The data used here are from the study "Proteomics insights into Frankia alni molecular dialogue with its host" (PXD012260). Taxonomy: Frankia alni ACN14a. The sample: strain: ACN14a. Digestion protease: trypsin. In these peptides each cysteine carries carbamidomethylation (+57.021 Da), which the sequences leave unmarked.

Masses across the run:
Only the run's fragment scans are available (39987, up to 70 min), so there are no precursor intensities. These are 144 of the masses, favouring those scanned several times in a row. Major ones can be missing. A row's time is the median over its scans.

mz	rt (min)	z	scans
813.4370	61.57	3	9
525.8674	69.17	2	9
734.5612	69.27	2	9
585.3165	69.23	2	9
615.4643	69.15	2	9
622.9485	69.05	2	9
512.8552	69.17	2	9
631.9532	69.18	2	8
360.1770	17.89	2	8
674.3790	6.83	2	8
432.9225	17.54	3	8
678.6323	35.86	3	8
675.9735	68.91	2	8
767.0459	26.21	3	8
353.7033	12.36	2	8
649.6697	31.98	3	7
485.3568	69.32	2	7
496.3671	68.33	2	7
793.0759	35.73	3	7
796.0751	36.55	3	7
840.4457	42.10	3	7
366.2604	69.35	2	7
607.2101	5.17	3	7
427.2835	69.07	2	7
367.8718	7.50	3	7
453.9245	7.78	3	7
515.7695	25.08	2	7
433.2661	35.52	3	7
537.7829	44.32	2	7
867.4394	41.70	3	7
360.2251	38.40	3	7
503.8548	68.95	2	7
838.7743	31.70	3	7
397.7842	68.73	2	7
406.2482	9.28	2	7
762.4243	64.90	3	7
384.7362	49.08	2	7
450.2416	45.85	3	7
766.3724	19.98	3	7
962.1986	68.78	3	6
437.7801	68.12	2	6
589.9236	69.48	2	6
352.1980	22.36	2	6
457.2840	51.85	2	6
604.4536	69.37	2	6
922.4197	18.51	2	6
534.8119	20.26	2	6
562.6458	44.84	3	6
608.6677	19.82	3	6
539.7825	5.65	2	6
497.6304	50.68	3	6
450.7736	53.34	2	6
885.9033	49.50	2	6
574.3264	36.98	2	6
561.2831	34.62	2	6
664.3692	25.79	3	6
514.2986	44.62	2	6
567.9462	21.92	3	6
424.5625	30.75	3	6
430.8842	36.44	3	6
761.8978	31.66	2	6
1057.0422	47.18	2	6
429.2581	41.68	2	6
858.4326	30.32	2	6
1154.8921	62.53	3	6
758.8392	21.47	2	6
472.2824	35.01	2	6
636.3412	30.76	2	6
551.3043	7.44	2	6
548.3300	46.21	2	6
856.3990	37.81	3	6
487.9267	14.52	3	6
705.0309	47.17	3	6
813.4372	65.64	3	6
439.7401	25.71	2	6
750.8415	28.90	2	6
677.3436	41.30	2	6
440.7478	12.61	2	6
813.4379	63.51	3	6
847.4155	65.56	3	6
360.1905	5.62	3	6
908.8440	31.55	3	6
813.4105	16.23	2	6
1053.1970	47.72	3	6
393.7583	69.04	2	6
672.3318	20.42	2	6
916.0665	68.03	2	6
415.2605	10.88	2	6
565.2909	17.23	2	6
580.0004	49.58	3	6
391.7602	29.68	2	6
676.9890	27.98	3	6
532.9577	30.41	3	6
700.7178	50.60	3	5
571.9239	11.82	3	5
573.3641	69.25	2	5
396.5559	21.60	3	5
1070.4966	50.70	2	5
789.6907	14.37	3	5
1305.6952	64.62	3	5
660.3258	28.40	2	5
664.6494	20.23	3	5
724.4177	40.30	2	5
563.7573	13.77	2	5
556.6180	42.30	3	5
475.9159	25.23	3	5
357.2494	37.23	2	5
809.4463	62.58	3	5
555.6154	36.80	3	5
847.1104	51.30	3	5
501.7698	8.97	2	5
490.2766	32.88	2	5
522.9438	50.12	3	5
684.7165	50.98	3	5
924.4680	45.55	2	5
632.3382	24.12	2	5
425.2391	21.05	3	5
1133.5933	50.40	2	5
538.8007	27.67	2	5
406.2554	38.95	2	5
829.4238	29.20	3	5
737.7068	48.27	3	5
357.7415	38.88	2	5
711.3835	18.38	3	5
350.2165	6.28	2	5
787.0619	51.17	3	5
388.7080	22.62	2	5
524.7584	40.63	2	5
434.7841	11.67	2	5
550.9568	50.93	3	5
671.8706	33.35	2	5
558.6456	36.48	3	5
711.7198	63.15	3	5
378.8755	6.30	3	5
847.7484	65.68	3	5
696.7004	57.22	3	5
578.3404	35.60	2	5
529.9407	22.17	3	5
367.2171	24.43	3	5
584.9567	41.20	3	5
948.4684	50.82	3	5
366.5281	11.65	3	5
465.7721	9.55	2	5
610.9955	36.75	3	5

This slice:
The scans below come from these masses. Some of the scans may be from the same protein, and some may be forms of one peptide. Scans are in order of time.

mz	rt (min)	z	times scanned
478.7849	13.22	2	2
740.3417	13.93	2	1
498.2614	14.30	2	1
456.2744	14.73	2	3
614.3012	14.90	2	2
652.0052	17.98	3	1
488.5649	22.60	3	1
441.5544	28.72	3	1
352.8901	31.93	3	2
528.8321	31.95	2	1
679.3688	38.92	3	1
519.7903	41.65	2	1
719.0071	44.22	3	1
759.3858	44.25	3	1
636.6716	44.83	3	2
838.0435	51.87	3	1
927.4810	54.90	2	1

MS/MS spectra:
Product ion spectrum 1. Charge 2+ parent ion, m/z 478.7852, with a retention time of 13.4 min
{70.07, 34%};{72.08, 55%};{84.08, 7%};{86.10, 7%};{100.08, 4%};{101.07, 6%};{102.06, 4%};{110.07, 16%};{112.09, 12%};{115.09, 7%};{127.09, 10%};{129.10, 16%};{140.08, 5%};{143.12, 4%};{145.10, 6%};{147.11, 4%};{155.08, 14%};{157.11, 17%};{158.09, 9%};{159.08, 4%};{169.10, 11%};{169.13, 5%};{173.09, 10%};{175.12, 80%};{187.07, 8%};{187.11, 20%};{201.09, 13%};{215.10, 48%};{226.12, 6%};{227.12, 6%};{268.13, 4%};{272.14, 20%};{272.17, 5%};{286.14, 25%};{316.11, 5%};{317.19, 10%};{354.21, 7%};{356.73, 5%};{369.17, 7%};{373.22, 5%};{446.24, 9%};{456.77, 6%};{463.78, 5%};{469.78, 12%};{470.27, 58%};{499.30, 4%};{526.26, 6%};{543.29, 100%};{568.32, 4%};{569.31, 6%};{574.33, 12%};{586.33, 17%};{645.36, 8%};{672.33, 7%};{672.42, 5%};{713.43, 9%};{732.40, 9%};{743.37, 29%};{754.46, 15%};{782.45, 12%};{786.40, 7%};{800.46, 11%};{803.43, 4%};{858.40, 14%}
First choice: RQTLSPVR
Certainty: near certain
Protein: 2-oxoglutarate dehydrogenase, E1 component (SucA) (sucA, Q0RD67)
Ion assignments:
  70.07 imm P
  72.08 imm V
  86.10 imm L/I
  101.07 imm Q
  112.09 imm R-NH3
  157.11 y1-H2O
  158.09 y1-NH3
  175.12 y1
  354.21 y3-NH3
  469.78 prec-H2O++
  470.27 prec-NH3++
  499.30 b4
  568.32 b5-H2O
  569.31 b5-NH3
  586.33 b5
  754.46 a7
  782.45 b7
  800.46 y7
Likely interfering peptide: VDAEPEAAR [z=2] - b2 215.10, b3 286.14, y3 317.19, y5 543.29, y6 672.33, y7 743.37, y8 858.40

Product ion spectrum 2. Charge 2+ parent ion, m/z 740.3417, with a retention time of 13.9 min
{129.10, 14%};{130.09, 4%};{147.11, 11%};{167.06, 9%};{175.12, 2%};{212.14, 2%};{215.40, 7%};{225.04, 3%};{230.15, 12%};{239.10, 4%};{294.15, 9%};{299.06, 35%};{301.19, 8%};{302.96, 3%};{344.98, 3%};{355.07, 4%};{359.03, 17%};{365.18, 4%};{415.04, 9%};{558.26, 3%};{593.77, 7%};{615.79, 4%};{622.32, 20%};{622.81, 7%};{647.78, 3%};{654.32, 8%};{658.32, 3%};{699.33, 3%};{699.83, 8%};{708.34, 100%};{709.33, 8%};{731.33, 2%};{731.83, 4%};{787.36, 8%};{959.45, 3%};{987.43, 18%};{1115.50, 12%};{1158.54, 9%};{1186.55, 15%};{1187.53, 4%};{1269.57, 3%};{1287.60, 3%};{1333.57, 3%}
First choice: GDITRDEAEQAM(ox)K
Certainty: near certain
Protein: 2-oxoglutarate dehydrogenase, E1 component (SucA) (sucA, Q0RD67)
Ion assignments:
  129.10 y1-H2O
  130.09 y1-NH3
  147.11 y1
  230.15 y2-CH4SO
  294.15 y2
  301.19 y3-CH4SO
  365.18 y3
  558.26 b10++
  593.77 b11++
  622.32 y11-CH4SO++
  654.32 y11++
  658.32 b6
  708.34 prec-CH4SO++
  731.33 prec-H2O++
  731.83 prec-NH3++
  787.36 b7
  987.43 b9
  1115.50 b10
  1158.54 a11
  1186.55 b11
  1269.57 b12-CH4SO
  1333.57 b12

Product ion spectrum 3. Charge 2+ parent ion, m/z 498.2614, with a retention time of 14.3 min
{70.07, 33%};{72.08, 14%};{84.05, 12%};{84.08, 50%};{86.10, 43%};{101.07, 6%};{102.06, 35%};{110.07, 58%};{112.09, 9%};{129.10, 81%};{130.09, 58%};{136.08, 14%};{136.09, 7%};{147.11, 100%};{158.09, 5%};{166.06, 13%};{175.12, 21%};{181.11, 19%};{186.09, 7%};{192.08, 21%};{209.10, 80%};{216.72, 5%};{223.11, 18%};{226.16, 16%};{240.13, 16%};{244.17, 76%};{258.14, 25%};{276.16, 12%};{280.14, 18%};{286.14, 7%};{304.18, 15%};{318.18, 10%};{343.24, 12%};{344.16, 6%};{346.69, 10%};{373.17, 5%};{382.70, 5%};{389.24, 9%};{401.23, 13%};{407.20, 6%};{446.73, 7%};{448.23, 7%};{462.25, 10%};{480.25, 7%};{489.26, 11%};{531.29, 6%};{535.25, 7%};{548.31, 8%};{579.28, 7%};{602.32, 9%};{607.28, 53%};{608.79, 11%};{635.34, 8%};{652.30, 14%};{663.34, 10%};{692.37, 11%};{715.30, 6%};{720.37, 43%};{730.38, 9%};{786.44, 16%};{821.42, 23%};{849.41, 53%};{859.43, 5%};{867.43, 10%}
First choice: SYRAELEK
Certainty: near certain
Protein: 2-oxoglutarate dehydrogenase, E1 component (SucA) (sucA, Q0RD67)
Ion assignments:
  84.05 imm E-H2O
  84.08 imm K-NH3
  86.10 imm L/I
  102.06 imm E
  112.09 imm R-NH3
  129.10 y1-H2O
  130.09 y1-NH3
  136.08 imm Y
  147.11 y1
  223.11 a2
  258.14 y2-H2O
  276.16 y2
  389.24 y3
  407.20 b3
  489.26 prec-H2O++
  607.28 b5
  692.37 a6
  720.37 b6
  821.42 a7
  849.41 b7
Likely interfering peptide: AHASVADVPK [z=2] - b2 209.10, y2 244.17, b3 280.14, y3 343.24, b7 652.30, y8 786.44

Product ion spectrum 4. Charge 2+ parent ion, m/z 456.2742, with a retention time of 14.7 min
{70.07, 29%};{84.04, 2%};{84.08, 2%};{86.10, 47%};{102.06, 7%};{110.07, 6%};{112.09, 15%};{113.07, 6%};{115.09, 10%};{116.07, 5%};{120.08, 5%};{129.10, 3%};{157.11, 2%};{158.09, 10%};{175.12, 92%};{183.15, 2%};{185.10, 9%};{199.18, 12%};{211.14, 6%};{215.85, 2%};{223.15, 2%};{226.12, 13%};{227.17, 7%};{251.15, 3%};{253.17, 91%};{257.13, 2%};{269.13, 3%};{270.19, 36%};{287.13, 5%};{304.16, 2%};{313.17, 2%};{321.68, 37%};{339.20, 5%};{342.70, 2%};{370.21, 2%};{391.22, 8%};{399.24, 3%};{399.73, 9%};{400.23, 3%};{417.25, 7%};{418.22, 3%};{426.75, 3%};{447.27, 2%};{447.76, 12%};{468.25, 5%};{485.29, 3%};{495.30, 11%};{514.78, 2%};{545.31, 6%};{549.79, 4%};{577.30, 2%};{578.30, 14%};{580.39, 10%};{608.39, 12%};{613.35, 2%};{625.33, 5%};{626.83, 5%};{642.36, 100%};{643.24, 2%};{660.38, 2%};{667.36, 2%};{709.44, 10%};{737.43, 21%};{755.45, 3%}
First choice: LRPQIER
Certainty: near certain
Protein: 2-oxoglutarate dehydrogenase, E1 component (SucA) (sucA, Q0RD67)
Ion assignments:
  70.07 imm P
  84.04 imm E-H2O
  86.10 imm L/I
  102.06 imm E
  112.09 imm R-NH3
  157.11 y1-H2O
  158.09 y1-NH3
  175.12 y1
  226.12 internal-PQ
  253.17 b2-NH3
  270.19 b2
  287.13 y2-NH3
  304.16 y2
  313.17 y5-NH3++
  321.68 y5++
  339.20 internal-PQI
  391.22 y6-NH3++
  399.24 y3-H2O
  399.73 y6++
  417.25 y3
  447.27 prec-H2O++
  447.76 prec-NH3++
  495.30 b4
  545.31 y4
  580.39 a5
  608.39 b5
  625.33 y5-NH3
  642.36 y5
  709.44 a6
  737.43 b6

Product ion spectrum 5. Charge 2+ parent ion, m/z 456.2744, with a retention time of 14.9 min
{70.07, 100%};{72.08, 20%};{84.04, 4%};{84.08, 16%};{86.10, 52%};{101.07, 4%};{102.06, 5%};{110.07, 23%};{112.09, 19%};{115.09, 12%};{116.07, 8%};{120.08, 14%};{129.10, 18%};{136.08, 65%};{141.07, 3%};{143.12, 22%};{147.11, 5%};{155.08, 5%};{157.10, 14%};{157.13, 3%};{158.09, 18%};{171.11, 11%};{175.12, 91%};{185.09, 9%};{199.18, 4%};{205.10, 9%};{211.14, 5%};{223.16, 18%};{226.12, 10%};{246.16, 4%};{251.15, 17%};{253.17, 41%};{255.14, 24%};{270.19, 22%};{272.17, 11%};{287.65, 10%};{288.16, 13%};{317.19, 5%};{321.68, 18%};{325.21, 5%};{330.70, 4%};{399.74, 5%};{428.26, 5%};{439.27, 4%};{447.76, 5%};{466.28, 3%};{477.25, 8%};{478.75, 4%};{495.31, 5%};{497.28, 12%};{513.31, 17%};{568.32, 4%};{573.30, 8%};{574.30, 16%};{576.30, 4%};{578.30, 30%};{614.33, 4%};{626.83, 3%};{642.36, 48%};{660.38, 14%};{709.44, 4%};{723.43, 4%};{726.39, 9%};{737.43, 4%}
The same precursor as scan 4 and at about the same time. Recurring here: scan 4's b2, b4, b6, y1, y5, y5++ and y6++.
First choice: LRPQIER
Certainty: likely
Protein: 2-oxoglutarate dehydrogenase, E1 component (SucA) (sucA, Q0RD67), if the peptide is right
Ion assignments:
  70.07 imm P
  84.04 imm E-H2O
  86.10 imm L/I
  101.07 imm Q
  102.06 imm E
  112.09 imm R-NH3
  158.09 y1-NH3
  175.12 y1
  226.12 internal-PQ
  253.17 b2-NH3
  270.19 b2
  321.68 y5++
  399.74 y6++
  447.76 prec-NH3++
  495.31 b4
  642.36 y5
  737.43 b6

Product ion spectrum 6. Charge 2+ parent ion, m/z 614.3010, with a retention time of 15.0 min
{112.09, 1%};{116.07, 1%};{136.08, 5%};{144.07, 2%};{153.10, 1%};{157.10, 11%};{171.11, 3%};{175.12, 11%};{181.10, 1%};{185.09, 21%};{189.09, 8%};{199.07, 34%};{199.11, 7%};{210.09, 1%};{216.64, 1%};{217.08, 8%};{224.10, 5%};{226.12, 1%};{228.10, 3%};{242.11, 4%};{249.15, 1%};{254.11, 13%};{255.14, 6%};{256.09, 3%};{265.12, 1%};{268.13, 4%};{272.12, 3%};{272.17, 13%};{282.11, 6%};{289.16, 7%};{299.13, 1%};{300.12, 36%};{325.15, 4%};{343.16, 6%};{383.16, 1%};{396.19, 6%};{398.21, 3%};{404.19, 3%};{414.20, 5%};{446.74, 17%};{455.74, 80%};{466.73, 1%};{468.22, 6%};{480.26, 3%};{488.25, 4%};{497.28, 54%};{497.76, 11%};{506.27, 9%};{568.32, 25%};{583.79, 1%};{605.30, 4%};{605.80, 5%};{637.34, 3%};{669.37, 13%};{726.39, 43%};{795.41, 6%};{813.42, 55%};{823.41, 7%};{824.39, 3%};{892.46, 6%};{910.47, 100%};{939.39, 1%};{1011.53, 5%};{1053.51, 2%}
First choice: DTTPSGTAPQPR
Certainty: near certain
Protein: 2-oxoglutarate dehydrogenase, E1 component (SucA) (sucA, Q0RD67)
Ion assignments:
  112.09 imm R-NH3
  157.10 internal-PS-CO
  175.12 y1
  185.09 internal-PS
  189.09 a2
  199.07 b2-H2O
  217.08 b2
  224.10 internal-PSG-H2O
  226.12 internal-PQ
  242.11 internal-PSG
  255.14 y2-NH3
  272.17 y2
  300.12 b3-H2O
  343.16 internal-TPSG
  398.21 y8-H2O++
  414.20 internal-PSGTA
  446.74 y9-H2O++
  455.74 y9++
  480.26 y4-NH3
  497.28 y4
  506.27 y10++
  568.32 y5
  605.30 prec-H2O++
  605.80 prec-H2O++ 13C
  669.37 y6
  726.39 y7
  795.41 y8-H2O
  813.42 y8
  892.46 y9-H2O
  910.47 y9
  1011.53 y10

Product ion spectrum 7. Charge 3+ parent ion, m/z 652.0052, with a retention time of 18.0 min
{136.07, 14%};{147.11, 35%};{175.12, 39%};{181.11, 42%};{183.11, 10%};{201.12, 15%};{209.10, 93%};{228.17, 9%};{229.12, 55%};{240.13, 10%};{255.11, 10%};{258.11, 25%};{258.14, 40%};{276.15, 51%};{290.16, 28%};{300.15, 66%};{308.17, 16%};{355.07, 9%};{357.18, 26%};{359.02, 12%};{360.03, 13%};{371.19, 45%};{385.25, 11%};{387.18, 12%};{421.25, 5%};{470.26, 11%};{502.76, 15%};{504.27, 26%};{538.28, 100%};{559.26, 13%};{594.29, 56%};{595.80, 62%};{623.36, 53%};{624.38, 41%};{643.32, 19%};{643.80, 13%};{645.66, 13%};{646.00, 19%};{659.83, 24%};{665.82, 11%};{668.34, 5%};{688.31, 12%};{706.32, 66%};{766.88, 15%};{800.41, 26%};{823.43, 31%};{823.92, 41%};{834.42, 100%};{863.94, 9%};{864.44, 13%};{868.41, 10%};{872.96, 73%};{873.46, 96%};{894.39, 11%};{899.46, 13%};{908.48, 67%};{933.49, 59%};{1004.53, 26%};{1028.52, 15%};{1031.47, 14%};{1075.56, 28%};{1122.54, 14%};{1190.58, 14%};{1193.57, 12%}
First choice: HAVLVDRHSAEDHTPLR as its M+1 isotope
Certainty: near certain
Protein: 2-oxoglutarate dehydrogenase, E1 component (SucA) (sucA, Q0RD67)
Ion assignments:
  175.12 y1
  181.11 a2
  209.10 b2
  290.16 b3-H2O
  308.17 b3
  385.25 y3
  421.25 b4
  623.36 y5
  645.66 prec-H2O+++
  646.00 prec-NH3+++
  659.83 y11++
  665.82 b12++
  766.88 y13++
  823.43 y14++
  823.92 y14++ 13C
  863.94 y15-H2O++
  864.44 y15-NH3++
  872.96 y15++
  873.46 y15++ 13C
  899.46 y16-H2O++
  908.48 y16++

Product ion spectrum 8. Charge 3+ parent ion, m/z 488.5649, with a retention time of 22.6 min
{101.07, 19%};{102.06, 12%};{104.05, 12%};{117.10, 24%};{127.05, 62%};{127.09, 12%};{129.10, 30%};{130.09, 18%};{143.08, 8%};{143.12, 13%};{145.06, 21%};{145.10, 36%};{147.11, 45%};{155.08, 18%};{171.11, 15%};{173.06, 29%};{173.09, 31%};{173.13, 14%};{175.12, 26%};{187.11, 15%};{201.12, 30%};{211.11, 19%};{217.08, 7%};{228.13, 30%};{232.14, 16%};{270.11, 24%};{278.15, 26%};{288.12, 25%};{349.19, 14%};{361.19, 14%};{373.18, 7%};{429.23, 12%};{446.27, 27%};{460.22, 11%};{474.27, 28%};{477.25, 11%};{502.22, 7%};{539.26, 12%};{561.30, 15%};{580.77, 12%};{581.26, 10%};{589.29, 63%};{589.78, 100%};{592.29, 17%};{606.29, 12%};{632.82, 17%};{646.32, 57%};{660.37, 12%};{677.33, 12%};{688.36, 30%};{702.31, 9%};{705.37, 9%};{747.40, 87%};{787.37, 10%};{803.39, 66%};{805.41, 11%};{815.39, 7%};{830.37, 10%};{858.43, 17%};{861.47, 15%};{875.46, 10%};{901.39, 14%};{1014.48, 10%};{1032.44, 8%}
Against scan 2, this peptide measures about 16.00 Da lighter. Recurring here: scan 2's b7 and y1. Moved by the same mass, divided by the ion's charge: that scan's y2 to 278.15, y3 to 349.19, y11++ to 646.32.
First choice: GDITRDEAEQAMK
Certainty: near certain
Protein: 2-oxoglutarate dehydrogenase, E1 component (SucA) (sucA, Q0RD67)
Ion assignments:
  101.07 imm Q
  102.06 imm E
  104.05 imm M
  129.10 y1-H2O
  130.09 y1-NH3
  145.06 a2
  147.11 y1
  173.06 b2
  278.15 y2
  349.19 y3
  373.18 internal-TRD
  460.22 y4-NH3
  477.25 y4
  502.22 internal-TRDE
  539.26 y9++
  580.77 y10-H2O++
  581.26 y10-NH3++
  589.78 y10++
  606.29 y5
  646.32 y11++
  677.33 y6
  787.37 b7
Likely interfering peptide: VQSVDGITR [z=2] - y1 175.12, b2 228.13, y4 446.27, y5 561.30, y6 660.37, y7 747.40, y8 875.46

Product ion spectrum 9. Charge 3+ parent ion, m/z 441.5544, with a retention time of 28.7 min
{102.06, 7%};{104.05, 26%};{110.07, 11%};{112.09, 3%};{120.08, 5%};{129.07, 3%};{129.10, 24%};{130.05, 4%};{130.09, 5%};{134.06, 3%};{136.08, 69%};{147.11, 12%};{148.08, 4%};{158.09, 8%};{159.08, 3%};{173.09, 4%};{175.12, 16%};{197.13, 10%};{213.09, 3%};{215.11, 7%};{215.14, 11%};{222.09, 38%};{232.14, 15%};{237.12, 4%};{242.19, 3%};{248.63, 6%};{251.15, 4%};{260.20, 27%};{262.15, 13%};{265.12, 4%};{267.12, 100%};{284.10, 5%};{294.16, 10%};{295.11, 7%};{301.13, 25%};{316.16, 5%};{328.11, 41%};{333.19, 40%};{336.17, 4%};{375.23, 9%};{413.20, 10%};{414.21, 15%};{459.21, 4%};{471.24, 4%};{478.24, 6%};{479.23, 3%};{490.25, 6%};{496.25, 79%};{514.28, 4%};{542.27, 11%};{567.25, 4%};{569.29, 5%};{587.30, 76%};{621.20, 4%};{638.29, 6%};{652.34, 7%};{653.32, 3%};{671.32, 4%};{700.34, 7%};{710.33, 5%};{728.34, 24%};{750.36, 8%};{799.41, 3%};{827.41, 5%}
First choice: YHLGAEGVYTGR
Certainty: near certain
Protein: 2-oxoglutarate dehydrogenase, E1 component (SucA) (sucA, Q0RD67)
Ion assignments:
  102.06 imm E
  110.07 imm H
  112.09 imm R-NH3
  129.07 internal-GA
  136.08 imm Y
  158.09 y1-NH3
  159.08 internal-TG
  175.12 y1
  215.11 y2-NH3
  232.14 y2
  237.12 internal-YT-CO
  248.63 y4++
  251.15 internal-HL
  265.12 internal-YT
  301.13 b2
  316.16 y3-NH3
  333.19 y3
  414.21 b3
  471.24 b4
  478.24 y4-H2O
  479.23 y4-NH3
  496.25 y4
  514.28 a5
  542.27 b5
  652.34 y6
  671.32 b6
  700.34 a7
  710.33 b7-H2O
  728.34 b7
  799.41 a8
  827.41 b8

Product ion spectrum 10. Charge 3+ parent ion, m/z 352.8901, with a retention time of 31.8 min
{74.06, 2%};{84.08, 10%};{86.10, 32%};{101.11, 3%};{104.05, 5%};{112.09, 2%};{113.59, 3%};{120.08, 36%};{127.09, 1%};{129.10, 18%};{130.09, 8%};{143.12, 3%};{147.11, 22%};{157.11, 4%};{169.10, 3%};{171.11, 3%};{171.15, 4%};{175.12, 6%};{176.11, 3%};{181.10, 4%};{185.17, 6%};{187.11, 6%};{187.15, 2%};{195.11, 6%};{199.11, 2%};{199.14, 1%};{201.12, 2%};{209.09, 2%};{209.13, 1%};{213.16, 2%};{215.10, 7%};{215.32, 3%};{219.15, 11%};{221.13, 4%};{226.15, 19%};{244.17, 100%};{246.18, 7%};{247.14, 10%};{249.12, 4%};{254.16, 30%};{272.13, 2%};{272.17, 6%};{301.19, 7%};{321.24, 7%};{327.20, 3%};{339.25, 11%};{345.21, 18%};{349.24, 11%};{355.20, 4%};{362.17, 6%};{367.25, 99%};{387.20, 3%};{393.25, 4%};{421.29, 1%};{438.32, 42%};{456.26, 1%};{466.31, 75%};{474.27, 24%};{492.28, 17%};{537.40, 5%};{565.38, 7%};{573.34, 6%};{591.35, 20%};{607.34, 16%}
First choice: RPLVVFTPK
Certainty: near certain
Protein: 2-oxoglutarate dehydrogenase, E1 component (SucA) (sucA, Q0RD67)
Ion assignments:
  74.06 y1++
  84.08 imm K-NH3
  86.10 imm L/I
  101.11 imm K
  112.09 imm R-NH3
  120.08 imm F
  129.10 y1-H2O
  130.09 y1-NH3
  147.11 y1
  171.11 internal-TP-CO
  171.15 internal-VV-CO
  175.12 b3-H2O++
  181.10 internal-TP-H2O
  185.17 internal-LV-CO
  199.11 internal-TP
  199.14 internal-VV
  213.16 internal-LV
  219.15 internal-VF-CO
  221.13 internal-FT-CO
  226.15 y2-H2O
  244.17 y2
  247.14 internal-VF
  249.12 internal-FT
  254.16 b2
  327.20 y3-H2O
  339.25 a3
  345.21 y3
  349.24 b3-H2O
  367.25 b3
  393.25 y7-H2O++
  438.32 a4
  466.31 b4
  474.27 y4-H2O
  565.38 b5
  573.34 y5-H2O
  591.35 y5

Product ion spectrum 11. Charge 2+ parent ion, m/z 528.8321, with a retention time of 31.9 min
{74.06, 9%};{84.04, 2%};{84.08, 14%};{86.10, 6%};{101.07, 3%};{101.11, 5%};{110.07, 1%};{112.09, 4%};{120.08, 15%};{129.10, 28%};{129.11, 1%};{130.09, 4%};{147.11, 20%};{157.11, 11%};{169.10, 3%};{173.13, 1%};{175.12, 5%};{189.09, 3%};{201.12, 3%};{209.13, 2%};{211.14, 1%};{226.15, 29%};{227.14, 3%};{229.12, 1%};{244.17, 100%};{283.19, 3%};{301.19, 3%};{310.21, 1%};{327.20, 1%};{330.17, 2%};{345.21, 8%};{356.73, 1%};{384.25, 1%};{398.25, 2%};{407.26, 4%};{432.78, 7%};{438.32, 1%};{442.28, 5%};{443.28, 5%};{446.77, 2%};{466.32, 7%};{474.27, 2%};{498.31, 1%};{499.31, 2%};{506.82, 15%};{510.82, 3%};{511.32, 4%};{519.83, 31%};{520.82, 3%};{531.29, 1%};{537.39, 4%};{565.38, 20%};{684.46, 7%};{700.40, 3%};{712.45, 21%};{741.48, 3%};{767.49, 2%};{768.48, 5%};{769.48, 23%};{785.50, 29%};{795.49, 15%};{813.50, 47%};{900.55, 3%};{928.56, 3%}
Same neutral mass as scan 10, in a different charge state and at about the same time. Recurring here: scan 10's b4, b5, y1, y2 and y3.
First choice: RPLVVFTPK
Certainty: near certain
Protein: 2-oxoglutarate dehydrogenase, E1 component (SucA) (sucA, Q0RD67)
Ion assignments:
  74.06 imm T
  84.08 imm K-NH3
  86.10 imm L/I
  101.11 imm K
  112.09 imm R-NH3
  120.08 imm F
  129.10 y1-H2O
  129.11 a1
  130.09 y1-NH3
  147.11 y1
  211.14 internal-PL
  226.15 y2-H2O
  227.14 y2-NH3
  244.17 y2
  283.19 b5++
  310.21 internal-PLV
  327.20 y3-H2O
  345.21 y3
  356.73 b6++
  398.25 b7-H2O++
  407.26 b7++
  438.32 a4
  446.77 b8-H2O++
  466.32 b4
  474.27 y4-H2O
  519.83 prec-H2O++
  537.39 a5
  565.38 b5
  684.46 a6
  712.45 b6
  785.50 a7
  795.49 b7-H2O
  813.50 b7
  900.55 y8

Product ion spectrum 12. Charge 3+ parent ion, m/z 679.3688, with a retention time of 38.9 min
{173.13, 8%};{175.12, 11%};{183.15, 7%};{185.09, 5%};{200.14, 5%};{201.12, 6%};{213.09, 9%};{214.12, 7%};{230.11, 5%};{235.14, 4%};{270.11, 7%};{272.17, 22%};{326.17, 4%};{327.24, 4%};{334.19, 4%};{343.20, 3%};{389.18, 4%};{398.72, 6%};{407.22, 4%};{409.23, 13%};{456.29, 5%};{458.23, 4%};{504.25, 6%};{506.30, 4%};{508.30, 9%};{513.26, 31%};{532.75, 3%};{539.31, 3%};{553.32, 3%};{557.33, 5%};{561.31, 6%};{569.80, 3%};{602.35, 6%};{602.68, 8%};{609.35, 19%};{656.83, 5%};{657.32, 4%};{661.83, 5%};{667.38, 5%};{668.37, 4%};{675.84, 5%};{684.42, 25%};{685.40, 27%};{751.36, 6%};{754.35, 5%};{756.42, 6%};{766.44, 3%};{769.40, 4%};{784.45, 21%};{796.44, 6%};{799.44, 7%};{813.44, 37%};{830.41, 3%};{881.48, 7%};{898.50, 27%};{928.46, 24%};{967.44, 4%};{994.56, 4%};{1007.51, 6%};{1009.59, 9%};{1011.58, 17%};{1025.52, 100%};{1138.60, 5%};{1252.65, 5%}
First choice: KVVETQVNLPDGFTVHPR
Certainty: near certain
Protein: 2-oxoglutarate dehydrogenase, E1 component (SucA) (sucA, Q0RD67)
Ion assignments:
  173.13 internal-TV-CO
  175.12 y1
  185.09 internal-PD-CO
  201.12 internal-TV
  213.09 internal-PD
  214.12 internal-VN
  230.11 internal-TQ
  270.11 internal-PDG
  272.17 y2
  326.17 internal-LPD
  327.24 b3
  334.19 b6-H2O++
  343.20 b6++
  407.22 y7++
  409.23 y3
  458.23 internal-VETQ
  504.25 y9-H2O++
  506.30 b9++
  508.30 y4
  513.26 y9++
  539.31 b5-H2O
  557.33 b5
  569.80 y10++
  609.35 y5
  667.38 b6-H2O
  668.37 b6-NH3
  756.42 y6
  784.45 b7
  813.44 y7
  881.48 b8-NH3
  898.50 b8
  928.46 y8
  994.56 b9-NH3
  1007.51 y9-H2O
  1011.58 b9
  1025.52 y9
  1138.60 y10
  1252.65 y11

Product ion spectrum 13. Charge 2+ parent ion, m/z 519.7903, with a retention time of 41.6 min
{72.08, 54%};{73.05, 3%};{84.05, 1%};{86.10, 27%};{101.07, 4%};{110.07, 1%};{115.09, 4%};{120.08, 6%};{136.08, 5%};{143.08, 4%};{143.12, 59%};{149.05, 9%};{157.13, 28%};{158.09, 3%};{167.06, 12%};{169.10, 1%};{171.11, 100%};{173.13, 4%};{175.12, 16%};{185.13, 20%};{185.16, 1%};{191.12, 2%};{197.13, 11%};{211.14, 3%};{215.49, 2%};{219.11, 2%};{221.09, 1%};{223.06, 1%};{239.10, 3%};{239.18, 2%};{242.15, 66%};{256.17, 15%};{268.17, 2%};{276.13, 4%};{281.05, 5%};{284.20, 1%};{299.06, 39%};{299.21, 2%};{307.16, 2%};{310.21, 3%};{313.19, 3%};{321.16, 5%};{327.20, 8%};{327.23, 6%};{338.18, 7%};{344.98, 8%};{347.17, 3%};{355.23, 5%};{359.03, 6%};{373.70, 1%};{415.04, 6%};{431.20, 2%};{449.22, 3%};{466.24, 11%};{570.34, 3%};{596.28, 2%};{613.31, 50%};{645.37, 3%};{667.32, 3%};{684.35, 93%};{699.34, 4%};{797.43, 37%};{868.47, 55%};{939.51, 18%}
First choice: VAALAFQYR
Certainty: near certain
Protein: 2-oxoglutarate dehydrogenase, E1 component (SucA) (sucA, Q0RD67)
Ion assignments:
  72.08 imm V
  84.05 imm Q-NH3
  86.10 imm L/I
  101.07 imm Q
  115.09 internal-AA-CO
  120.08 imm F
  136.08 imm Y
  143.08 internal-AA
  143.12 a2
  157.13 internal-AL-CO
  158.09 y1-NH3
  171.11 b2
  175.12 y1
  185.13 internal-AL
  191.12 internal-AF-CO
  219.11 internal-AF
  242.15 b3
  256.17 internal-AAL
  276.13 internal-FQ
  307.16 y4++
  321.16 y2-NH3
  327.20 internal-AALA
  338.18 y2
  347.17 internal-AFQ
  355.23 b4
  449.22 y3-NH3
  466.24 y3
  596.28 y4-NH3
  613.31 y4
  667.32 y5-NH3
  684.35 y5
  797.43 y6
  868.47 y7
  939.51 y8

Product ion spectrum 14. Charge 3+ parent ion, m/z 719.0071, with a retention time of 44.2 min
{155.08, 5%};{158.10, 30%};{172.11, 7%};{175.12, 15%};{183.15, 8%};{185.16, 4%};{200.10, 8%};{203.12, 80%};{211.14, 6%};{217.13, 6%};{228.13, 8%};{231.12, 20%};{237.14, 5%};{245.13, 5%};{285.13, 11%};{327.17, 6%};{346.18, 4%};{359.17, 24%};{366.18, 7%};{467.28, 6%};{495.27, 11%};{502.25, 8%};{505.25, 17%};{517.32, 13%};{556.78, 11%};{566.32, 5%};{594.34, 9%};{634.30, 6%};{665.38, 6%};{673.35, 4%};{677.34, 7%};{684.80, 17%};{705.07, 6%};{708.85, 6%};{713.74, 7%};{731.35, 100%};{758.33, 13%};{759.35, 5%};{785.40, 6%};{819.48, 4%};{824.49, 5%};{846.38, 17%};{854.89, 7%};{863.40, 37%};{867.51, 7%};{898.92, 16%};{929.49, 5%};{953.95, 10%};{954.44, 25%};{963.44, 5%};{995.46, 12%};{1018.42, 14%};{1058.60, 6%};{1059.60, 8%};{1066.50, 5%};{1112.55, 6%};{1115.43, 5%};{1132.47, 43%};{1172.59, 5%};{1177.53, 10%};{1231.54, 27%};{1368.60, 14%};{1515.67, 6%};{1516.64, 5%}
First choice: MVQAPIFHVNGDDPEACVR
Certainty: near certain
Protein: 2-oxoglutarate dehydrogenase, E1 component (SucA) (sucA, Q0RD67)
Ion assignments:
  172.11 internal-QA-CO
  175.12 y1
  183.15 internal-PI-CO
  200.10 internal-QA
  203.12 a2
  211.14 internal-PI
  228.13 internal-VQ
  231.12 b2
  237.14 internal-HV
  285.13 internal-FH
  359.17 b3
  366.18 y6++
  495.27 internal-PIFH
  505.25 y4
  594.34 internal-PIFHV
  634.30 y5
  684.80 y12++
  731.35 y6
  758.33 y13++
  846.38 y7
  854.89 y15-NH3++
  863.40 y15++
  898.92 y16++
  953.95 y17-H2O++
  954.44 y17-NH3++
  1018.42 y9
  1115.43 y10-NH3
  1132.47 y10
  1231.54 y11
  1368.60 y12
  1515.67 y13

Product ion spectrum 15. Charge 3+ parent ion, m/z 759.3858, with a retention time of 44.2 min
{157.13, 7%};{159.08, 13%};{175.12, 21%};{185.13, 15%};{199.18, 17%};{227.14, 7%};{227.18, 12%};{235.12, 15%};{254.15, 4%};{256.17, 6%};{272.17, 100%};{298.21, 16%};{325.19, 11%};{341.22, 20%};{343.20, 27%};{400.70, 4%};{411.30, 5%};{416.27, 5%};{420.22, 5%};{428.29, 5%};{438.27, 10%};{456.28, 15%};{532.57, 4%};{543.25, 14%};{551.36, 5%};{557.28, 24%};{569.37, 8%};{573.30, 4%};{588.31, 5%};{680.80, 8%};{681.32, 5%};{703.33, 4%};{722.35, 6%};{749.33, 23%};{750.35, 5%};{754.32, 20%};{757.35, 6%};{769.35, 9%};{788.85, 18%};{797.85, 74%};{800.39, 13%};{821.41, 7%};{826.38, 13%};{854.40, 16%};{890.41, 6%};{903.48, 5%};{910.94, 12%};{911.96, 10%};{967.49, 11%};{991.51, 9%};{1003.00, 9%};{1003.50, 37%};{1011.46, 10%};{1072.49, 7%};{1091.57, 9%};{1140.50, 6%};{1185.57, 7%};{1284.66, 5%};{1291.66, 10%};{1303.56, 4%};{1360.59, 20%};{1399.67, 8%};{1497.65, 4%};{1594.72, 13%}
First choice: SALALLLPHGYEGQGPDHSSAR
Certainty: near certain
Protein: 2-oxoglutarate dehydrogenase, E1 component (SucA) (sucA, Q0RD67)
Ion assignments:
  157.13 internal-AL-CO
  159.08 b2
  175.12 y1
  185.13 internal-AL
  199.18 internal-LL-CO
  227.18 internal-LL
  235.12 internal-PH
  256.17 internal-ALA
  298.21 internal-LAL
  325.19 b4-H2O
  343.20 b4
  420.22 y4
  428.29 a5
  438.27 b5-H2O
  456.28 b5
  557.28 y5
  569.37 b6
  680.80 y13++
  749.33 y14++
  769.35 y7
  788.85 y15-H2O++
  797.85 y15++
  826.38 y8
  854.40 y16++
  910.94 y17++
  967.49 y18++
  1003.00 y19++
  1011.46 y10
  1140.50 y11
  1303.56 y12
  1360.59 y13
  1497.65 y14

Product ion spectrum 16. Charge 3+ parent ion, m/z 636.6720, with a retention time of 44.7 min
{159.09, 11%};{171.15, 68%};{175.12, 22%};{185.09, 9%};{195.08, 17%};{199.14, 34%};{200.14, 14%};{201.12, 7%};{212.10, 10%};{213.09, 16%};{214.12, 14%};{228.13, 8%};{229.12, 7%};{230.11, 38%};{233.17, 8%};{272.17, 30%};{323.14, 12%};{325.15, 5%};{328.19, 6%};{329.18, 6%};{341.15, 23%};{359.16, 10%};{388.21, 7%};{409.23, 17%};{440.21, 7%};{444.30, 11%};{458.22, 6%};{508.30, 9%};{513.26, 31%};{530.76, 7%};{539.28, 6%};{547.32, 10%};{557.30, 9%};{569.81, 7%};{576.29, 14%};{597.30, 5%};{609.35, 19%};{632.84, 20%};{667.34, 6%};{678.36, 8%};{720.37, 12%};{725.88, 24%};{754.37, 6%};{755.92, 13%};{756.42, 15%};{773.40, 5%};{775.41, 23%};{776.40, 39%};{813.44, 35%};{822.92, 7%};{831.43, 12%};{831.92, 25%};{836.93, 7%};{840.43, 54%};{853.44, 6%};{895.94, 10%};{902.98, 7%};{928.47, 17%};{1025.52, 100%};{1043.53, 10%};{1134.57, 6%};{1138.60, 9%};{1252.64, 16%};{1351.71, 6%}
Compared with scan 12, the neutral mass is about 128.09 Da lighter. The peaks in common include scan 12's y6, y7, y8, y9, y9++, y10, y10++ and y11. Shifted by that mass: that scan's b3 to 199.14 (b2 here).
First choice: VVETQVNLPDGFTVHPR
Certainty: near certain
Protein: 2-oxoglutarate dehydrogenase, E1 component (SucA) (sucA, Q0RD67)
Ion assignments:
  171.15 a2
  175.12 y1
  185.09 internal-PD-CO
  199.14 b2
  200.14 internal-QV-CO
  201.12 internal-TV
  212.10 internal-TQ-H2O
  213.09 internal-PD
  214.12 internal-VN
  228.13 internal-QV
  229.12 internal-VE
  230.11 internal-TQ
  272.17 y2
  328.19 b3
  329.18 internal-TQV
  341.15 internal-ETQ-H2O
  359.16 internal-ETQ
  409.23 y3
  440.21 internal-NLPD
  458.22 internal-VETQ
  508.30 y4
  513.26 y9++
  539.28 b5-H2O
  557.30 b5
  569.81 y10++
  609.35 y5
  756.42 y6
  813.44 y7
  928.47 y8
  1025.52 y9
  1138.60 y10
  1252.64 y11
  1351.71 y12

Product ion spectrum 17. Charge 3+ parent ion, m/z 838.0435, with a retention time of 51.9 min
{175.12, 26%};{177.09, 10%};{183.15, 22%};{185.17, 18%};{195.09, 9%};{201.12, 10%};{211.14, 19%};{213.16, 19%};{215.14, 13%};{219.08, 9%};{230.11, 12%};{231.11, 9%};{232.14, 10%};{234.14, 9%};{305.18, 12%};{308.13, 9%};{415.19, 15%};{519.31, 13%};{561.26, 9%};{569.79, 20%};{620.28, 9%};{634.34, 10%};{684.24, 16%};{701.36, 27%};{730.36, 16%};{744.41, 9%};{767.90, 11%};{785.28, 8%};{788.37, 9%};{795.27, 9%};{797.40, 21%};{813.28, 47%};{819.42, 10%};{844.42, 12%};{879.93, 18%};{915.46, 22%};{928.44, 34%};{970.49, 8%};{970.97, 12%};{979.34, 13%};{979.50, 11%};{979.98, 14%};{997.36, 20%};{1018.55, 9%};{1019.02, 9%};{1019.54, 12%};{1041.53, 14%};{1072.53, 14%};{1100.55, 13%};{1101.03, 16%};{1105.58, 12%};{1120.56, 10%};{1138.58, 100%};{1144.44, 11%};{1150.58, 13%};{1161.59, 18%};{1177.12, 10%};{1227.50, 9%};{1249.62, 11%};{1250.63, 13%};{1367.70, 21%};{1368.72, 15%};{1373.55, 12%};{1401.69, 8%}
First choice: GHNEMDEPSFTQPLMYDTIASK as its M+1 isotope
Certainty: near certain
Protein: 2-oxoglutarate dehydrogenase, E1 component (SucA) (sucA, Q0RD67)
Ion assignments:
  183.15 internal-PL-CO
  195.09 b2
  201.12 y4-NH3++
  211.14 internal-PL
  215.14 internal-TI
  230.11 internal-TQ
  234.14 y2
  305.18 y3
  519.31 y5
  561.26 internal-PSFTQ
  569.79 y10++
  634.34 y6
  684.24 b6
  785.28 a7
  795.27 b7-H2O
  797.40 y7
  813.28 b7
  928.44 y8
  997.36 b9
  1041.53 y9
  1138.58 y10
  1144.44 b10
  1249.62 y11-NH3
  1250.63 y11-NH3 13C
  1367.70 y12
  1373.55 b12

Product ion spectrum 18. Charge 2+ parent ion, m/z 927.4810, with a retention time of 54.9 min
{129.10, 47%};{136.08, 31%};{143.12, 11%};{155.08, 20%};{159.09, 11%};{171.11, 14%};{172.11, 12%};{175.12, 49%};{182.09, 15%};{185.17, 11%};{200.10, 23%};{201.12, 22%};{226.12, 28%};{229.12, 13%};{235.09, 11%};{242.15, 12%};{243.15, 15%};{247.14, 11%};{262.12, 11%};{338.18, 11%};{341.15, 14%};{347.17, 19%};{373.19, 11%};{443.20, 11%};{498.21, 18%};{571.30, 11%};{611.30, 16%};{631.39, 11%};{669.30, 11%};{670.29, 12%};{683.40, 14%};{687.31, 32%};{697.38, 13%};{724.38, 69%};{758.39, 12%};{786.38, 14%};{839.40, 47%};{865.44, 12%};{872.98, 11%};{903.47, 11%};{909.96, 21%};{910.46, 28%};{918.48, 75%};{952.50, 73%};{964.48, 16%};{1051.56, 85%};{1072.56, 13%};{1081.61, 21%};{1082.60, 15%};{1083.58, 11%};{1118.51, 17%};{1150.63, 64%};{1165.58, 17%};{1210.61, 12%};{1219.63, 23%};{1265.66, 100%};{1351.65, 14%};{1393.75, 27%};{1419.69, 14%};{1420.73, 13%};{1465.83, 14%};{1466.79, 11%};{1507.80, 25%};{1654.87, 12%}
First choice: QAFNKDVVIDLLCYR
Certainty: near certain
Protein: 2-oxoglutarate dehydrogenase, E1 component (SucA) (sucA, Q0RD67)
Ion assignments:
  136.08 imm Y
  172.11 a2
  175.12 y1
  182.09 b2-H2O
  200.10 b2
  201.12 internal-ID-CO
  229.12 internal-ID
  243.15 internal-NK
  262.12 internal-FN
  338.18 y2
  347.17 b3
  443.20 b4-H2O
  498.21 y3
  571.30 b5-H2O
  611.30 y4
  687.31 b6-NH3
  697.38 y11++
  724.38 y5
  786.38 b7-NH3
  918.48 prec-H2O++
  952.50 y7
  1051.56 y8
  1150.63 y9
  1265.66 y10
  1393.75 y11
  1507.80 y12
  1654.87 y13

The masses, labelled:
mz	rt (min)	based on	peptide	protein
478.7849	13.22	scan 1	RQTLSPVR	sucA
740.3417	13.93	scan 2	GDITRDEAEQAM(ox)K	sucA
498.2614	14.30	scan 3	SYRAELEK	sucA
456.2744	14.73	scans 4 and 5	LRPQIER	sucA
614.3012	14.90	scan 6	DTTPSGTAPQPR	sucA
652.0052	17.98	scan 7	HAVLVDRHSAEDHTPLR as its M+1 isotope	sucA
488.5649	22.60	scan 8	GDITRDEAEQAMK	sucA
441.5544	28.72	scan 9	YHLGAEGVYTGR	sucA
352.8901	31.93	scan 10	RPLVVFTPK	sucA
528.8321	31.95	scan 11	RPLVVFTPK	sucA
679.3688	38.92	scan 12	KVVETQVNLPDGFTVHPR	sucA
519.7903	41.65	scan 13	VAALAFQYR	sucA
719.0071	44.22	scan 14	MVQAPIFHVNGDDPEACVR	sucA
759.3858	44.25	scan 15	SALALLLPHGYEGQGPDHSSAR	sucA
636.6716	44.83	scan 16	VVETQVNLPDGFTVHPR	sucA
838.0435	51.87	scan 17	GHNEMDEPSFTQPLMYDTIASK as its M+1 isotope	sucA
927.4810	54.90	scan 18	QAFNKDVVIDLLCYR	sucA

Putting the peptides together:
- Scans 1, 2, 3, 4, 6, 7, 8, 9, 10, 11, 12, 13, 14, 15, 16, 17 and 18: 15 peptides of 2-oxoglutarate dehydrogenase, E1 component (SucA) (sucA, Q0RD67). These scans cover residues 641-652, 759-801, 804-825, 840-860, 867-878, 903-927, 973-989, 1067-1088 and 1118-1134 of its 1288 residues. Scan 5 may belong here too.